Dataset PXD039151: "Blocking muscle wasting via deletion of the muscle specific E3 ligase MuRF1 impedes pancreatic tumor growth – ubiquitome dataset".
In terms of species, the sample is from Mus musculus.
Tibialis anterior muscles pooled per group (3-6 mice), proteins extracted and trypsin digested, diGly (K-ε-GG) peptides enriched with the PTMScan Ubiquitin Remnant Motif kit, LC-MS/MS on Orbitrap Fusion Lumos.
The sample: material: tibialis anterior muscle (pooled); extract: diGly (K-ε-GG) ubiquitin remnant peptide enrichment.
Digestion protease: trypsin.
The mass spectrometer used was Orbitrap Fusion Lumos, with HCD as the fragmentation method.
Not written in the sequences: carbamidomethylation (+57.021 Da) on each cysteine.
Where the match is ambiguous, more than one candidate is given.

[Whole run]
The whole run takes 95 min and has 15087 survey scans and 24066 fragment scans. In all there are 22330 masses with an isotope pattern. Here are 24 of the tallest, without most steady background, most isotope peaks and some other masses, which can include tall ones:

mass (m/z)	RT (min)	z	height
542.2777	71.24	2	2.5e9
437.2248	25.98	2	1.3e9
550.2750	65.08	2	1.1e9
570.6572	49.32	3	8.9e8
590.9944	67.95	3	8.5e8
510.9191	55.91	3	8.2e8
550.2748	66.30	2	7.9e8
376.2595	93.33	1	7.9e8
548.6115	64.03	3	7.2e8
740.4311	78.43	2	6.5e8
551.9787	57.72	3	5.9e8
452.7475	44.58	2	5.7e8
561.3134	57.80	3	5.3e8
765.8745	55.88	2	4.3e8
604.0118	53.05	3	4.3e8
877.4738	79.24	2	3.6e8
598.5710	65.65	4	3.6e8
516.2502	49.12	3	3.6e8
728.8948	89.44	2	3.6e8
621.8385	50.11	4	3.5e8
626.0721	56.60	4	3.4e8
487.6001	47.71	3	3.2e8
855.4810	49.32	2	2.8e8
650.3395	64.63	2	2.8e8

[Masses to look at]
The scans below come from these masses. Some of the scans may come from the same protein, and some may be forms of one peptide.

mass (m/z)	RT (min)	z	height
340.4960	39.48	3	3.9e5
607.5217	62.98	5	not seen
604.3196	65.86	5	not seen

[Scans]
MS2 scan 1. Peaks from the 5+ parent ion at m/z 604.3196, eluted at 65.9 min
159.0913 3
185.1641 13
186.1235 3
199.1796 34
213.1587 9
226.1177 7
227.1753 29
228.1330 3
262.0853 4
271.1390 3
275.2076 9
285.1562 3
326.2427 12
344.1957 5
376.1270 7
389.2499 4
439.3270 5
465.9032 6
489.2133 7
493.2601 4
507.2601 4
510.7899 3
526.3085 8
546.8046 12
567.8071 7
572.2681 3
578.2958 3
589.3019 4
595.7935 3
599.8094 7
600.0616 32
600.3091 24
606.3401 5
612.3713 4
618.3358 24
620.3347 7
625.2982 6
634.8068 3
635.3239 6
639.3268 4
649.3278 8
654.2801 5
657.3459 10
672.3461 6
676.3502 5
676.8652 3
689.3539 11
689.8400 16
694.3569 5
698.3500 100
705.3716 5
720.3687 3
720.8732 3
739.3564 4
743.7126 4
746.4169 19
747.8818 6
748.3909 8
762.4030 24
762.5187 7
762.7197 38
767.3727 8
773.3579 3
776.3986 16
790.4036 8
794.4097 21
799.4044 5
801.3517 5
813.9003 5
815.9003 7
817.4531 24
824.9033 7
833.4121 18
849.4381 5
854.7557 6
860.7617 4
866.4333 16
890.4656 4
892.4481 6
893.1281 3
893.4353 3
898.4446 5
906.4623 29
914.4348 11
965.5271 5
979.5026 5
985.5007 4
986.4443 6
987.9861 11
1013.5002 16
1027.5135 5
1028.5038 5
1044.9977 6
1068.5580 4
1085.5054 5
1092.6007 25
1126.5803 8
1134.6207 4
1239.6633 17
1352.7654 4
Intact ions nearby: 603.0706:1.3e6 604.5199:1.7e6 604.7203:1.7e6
Peak identities:
* 275.2076 = y2
* 389.2499 = y3
* 526.3085 = y4
* 657.3459 = y5
* 794.4097 = y6
* 510.7899 = y8++
* 1134.6207 = y9
* 567.8071 = y9++
* 618.3358 = y10++
* 698.3500 = y11++
* 465.9032 = y11+++
* 747.8818 = y12++
* 776.3986 = y13++
* 833.4121 = y14++
* 227.1753 = b2
* 326.2427 = b3
* 439.3270 = b4
* 1092.6007 = b10
* 546.8046 = b10++
* 1239.6633 = b11
* 620.3347 = b11++
* 1352.7654 = b12
* 762.4030 = b14++
* 890.4656 = y7-NH3
* 689.3539 = y11-H2O++
* 689.8400 = y11-NH3++
* 824.9033 = y14-NH3++
* 199.1796 = a2
* 185.1641 = LV-CO internal
* 213.1587 = LV internal
* 228.1330 = LN internal
* 262.0853 = CT internal
* 271.1390 = NGV internal
* 285.1562 = LNG internal
* 376.1270 = CTN internal
* 489.2133 = CTNI internal
Candidate: ILVLVSHSQDFLNGVCTNIIHMHNKK [0.99]
Protein: ATP-binding cassette sub-family F member 2 (Abcf2, Q99LE6)

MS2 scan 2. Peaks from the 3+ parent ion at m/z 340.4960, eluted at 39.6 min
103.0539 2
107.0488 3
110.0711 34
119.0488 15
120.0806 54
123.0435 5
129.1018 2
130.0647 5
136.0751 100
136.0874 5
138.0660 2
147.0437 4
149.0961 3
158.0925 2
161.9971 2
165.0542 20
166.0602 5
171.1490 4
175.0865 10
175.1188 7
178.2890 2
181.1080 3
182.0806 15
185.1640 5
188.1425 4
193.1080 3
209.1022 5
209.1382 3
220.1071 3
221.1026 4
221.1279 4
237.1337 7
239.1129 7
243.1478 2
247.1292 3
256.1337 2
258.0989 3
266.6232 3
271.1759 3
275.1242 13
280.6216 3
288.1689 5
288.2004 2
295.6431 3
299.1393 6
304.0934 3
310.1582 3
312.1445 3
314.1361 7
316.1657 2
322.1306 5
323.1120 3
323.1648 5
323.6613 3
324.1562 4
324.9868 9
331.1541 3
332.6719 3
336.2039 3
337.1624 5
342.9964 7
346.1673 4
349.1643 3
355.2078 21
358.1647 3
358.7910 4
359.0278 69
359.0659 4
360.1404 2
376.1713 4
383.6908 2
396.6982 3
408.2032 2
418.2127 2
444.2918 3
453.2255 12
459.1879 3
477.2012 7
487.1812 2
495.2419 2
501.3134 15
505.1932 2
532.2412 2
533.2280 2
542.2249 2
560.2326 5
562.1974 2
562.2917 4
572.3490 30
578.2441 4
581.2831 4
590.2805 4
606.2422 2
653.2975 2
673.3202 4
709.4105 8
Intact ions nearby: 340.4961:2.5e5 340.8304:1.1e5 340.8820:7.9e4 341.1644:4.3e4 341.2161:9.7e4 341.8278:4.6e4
Peak identities: none
Candidate: unidentified

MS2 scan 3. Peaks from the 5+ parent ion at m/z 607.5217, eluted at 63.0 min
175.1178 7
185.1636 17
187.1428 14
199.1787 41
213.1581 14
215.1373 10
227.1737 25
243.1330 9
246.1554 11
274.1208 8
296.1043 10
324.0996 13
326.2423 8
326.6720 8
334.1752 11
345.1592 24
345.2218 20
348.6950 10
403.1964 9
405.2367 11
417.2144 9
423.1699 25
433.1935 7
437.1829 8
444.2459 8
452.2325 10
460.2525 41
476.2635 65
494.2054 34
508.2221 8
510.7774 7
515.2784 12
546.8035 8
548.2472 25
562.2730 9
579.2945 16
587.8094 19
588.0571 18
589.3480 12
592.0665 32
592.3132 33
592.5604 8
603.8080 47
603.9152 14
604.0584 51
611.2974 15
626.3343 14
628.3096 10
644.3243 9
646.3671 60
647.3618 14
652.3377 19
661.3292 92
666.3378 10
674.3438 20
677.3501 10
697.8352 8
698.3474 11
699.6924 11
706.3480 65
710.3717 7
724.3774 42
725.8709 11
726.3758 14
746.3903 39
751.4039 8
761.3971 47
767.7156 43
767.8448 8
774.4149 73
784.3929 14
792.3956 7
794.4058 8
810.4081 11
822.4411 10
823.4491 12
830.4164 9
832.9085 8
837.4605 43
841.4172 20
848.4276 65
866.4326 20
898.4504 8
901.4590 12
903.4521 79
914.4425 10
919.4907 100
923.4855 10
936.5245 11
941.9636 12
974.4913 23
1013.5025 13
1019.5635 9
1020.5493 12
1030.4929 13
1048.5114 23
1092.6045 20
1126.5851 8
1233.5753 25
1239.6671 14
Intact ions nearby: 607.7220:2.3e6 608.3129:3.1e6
Against scan 1, this peptide measures about 16.01 Da heavier. Shared peaks include that scan's b2, b3, b10, b10++ and b11. Shifted by that mass, divided by the ion's charge: scan 1's y6 to 810.4081, y10++ to 626.3343, y11++ to 706.3480, y13++ to 784.3929, y14++ to 841.4172.
Peak identities:
* 810.4081 = y6
* 923.4855 = y7
* 626.3343 = y10++
* 706.3480 = y11++
* 784.3929 = y13++
* 841.4172 = y14++
* 903.4521 = y23+++
* 227.1737 = b2
* 326.2423 = b3
* 1092.6045 = b10
* 546.8035 = b10++
* 1239.6671 = b11
* 697.8352 = y11-NH3++
* 832.9085 = y14-NH3++
* 199.1787 = a2
* 603.9152 = precursor-H2O^5
Candidate: ILVLVSHSQDFLNGVCTNIIHM(ox)HNKK [0.90]
Protein: ATP-binding cassette sub-family F member 2 (Abcf2, Q99LE6)
Further peaks fit a co-eluting peptide: RFDEILEASDGIMVAR, 3+, precursor 607.98. Ions: y1 175.1178, y2 246.1554, y3 345.2218, y4 476.2635, b4 548.2472, y5 589.3480, y6 646.3671, b5 661.3292, y7 761.3971, b6 774.4149, y8 848.4276, b8 974.4913, y10 1048.5114, b11 1233.5753

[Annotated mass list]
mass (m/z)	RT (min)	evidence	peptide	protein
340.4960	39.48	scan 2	unlabelled	-
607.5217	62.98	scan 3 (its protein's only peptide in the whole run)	ILVLVSHSQDFLNGVCTNIIHM(ox)HNKK	Abcf2 (rests on one peptide)
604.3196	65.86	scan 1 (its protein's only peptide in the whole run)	ILVLVSHSQDFLNGVCTNIIHMHNKK	Abcf2 (rests on one peptide)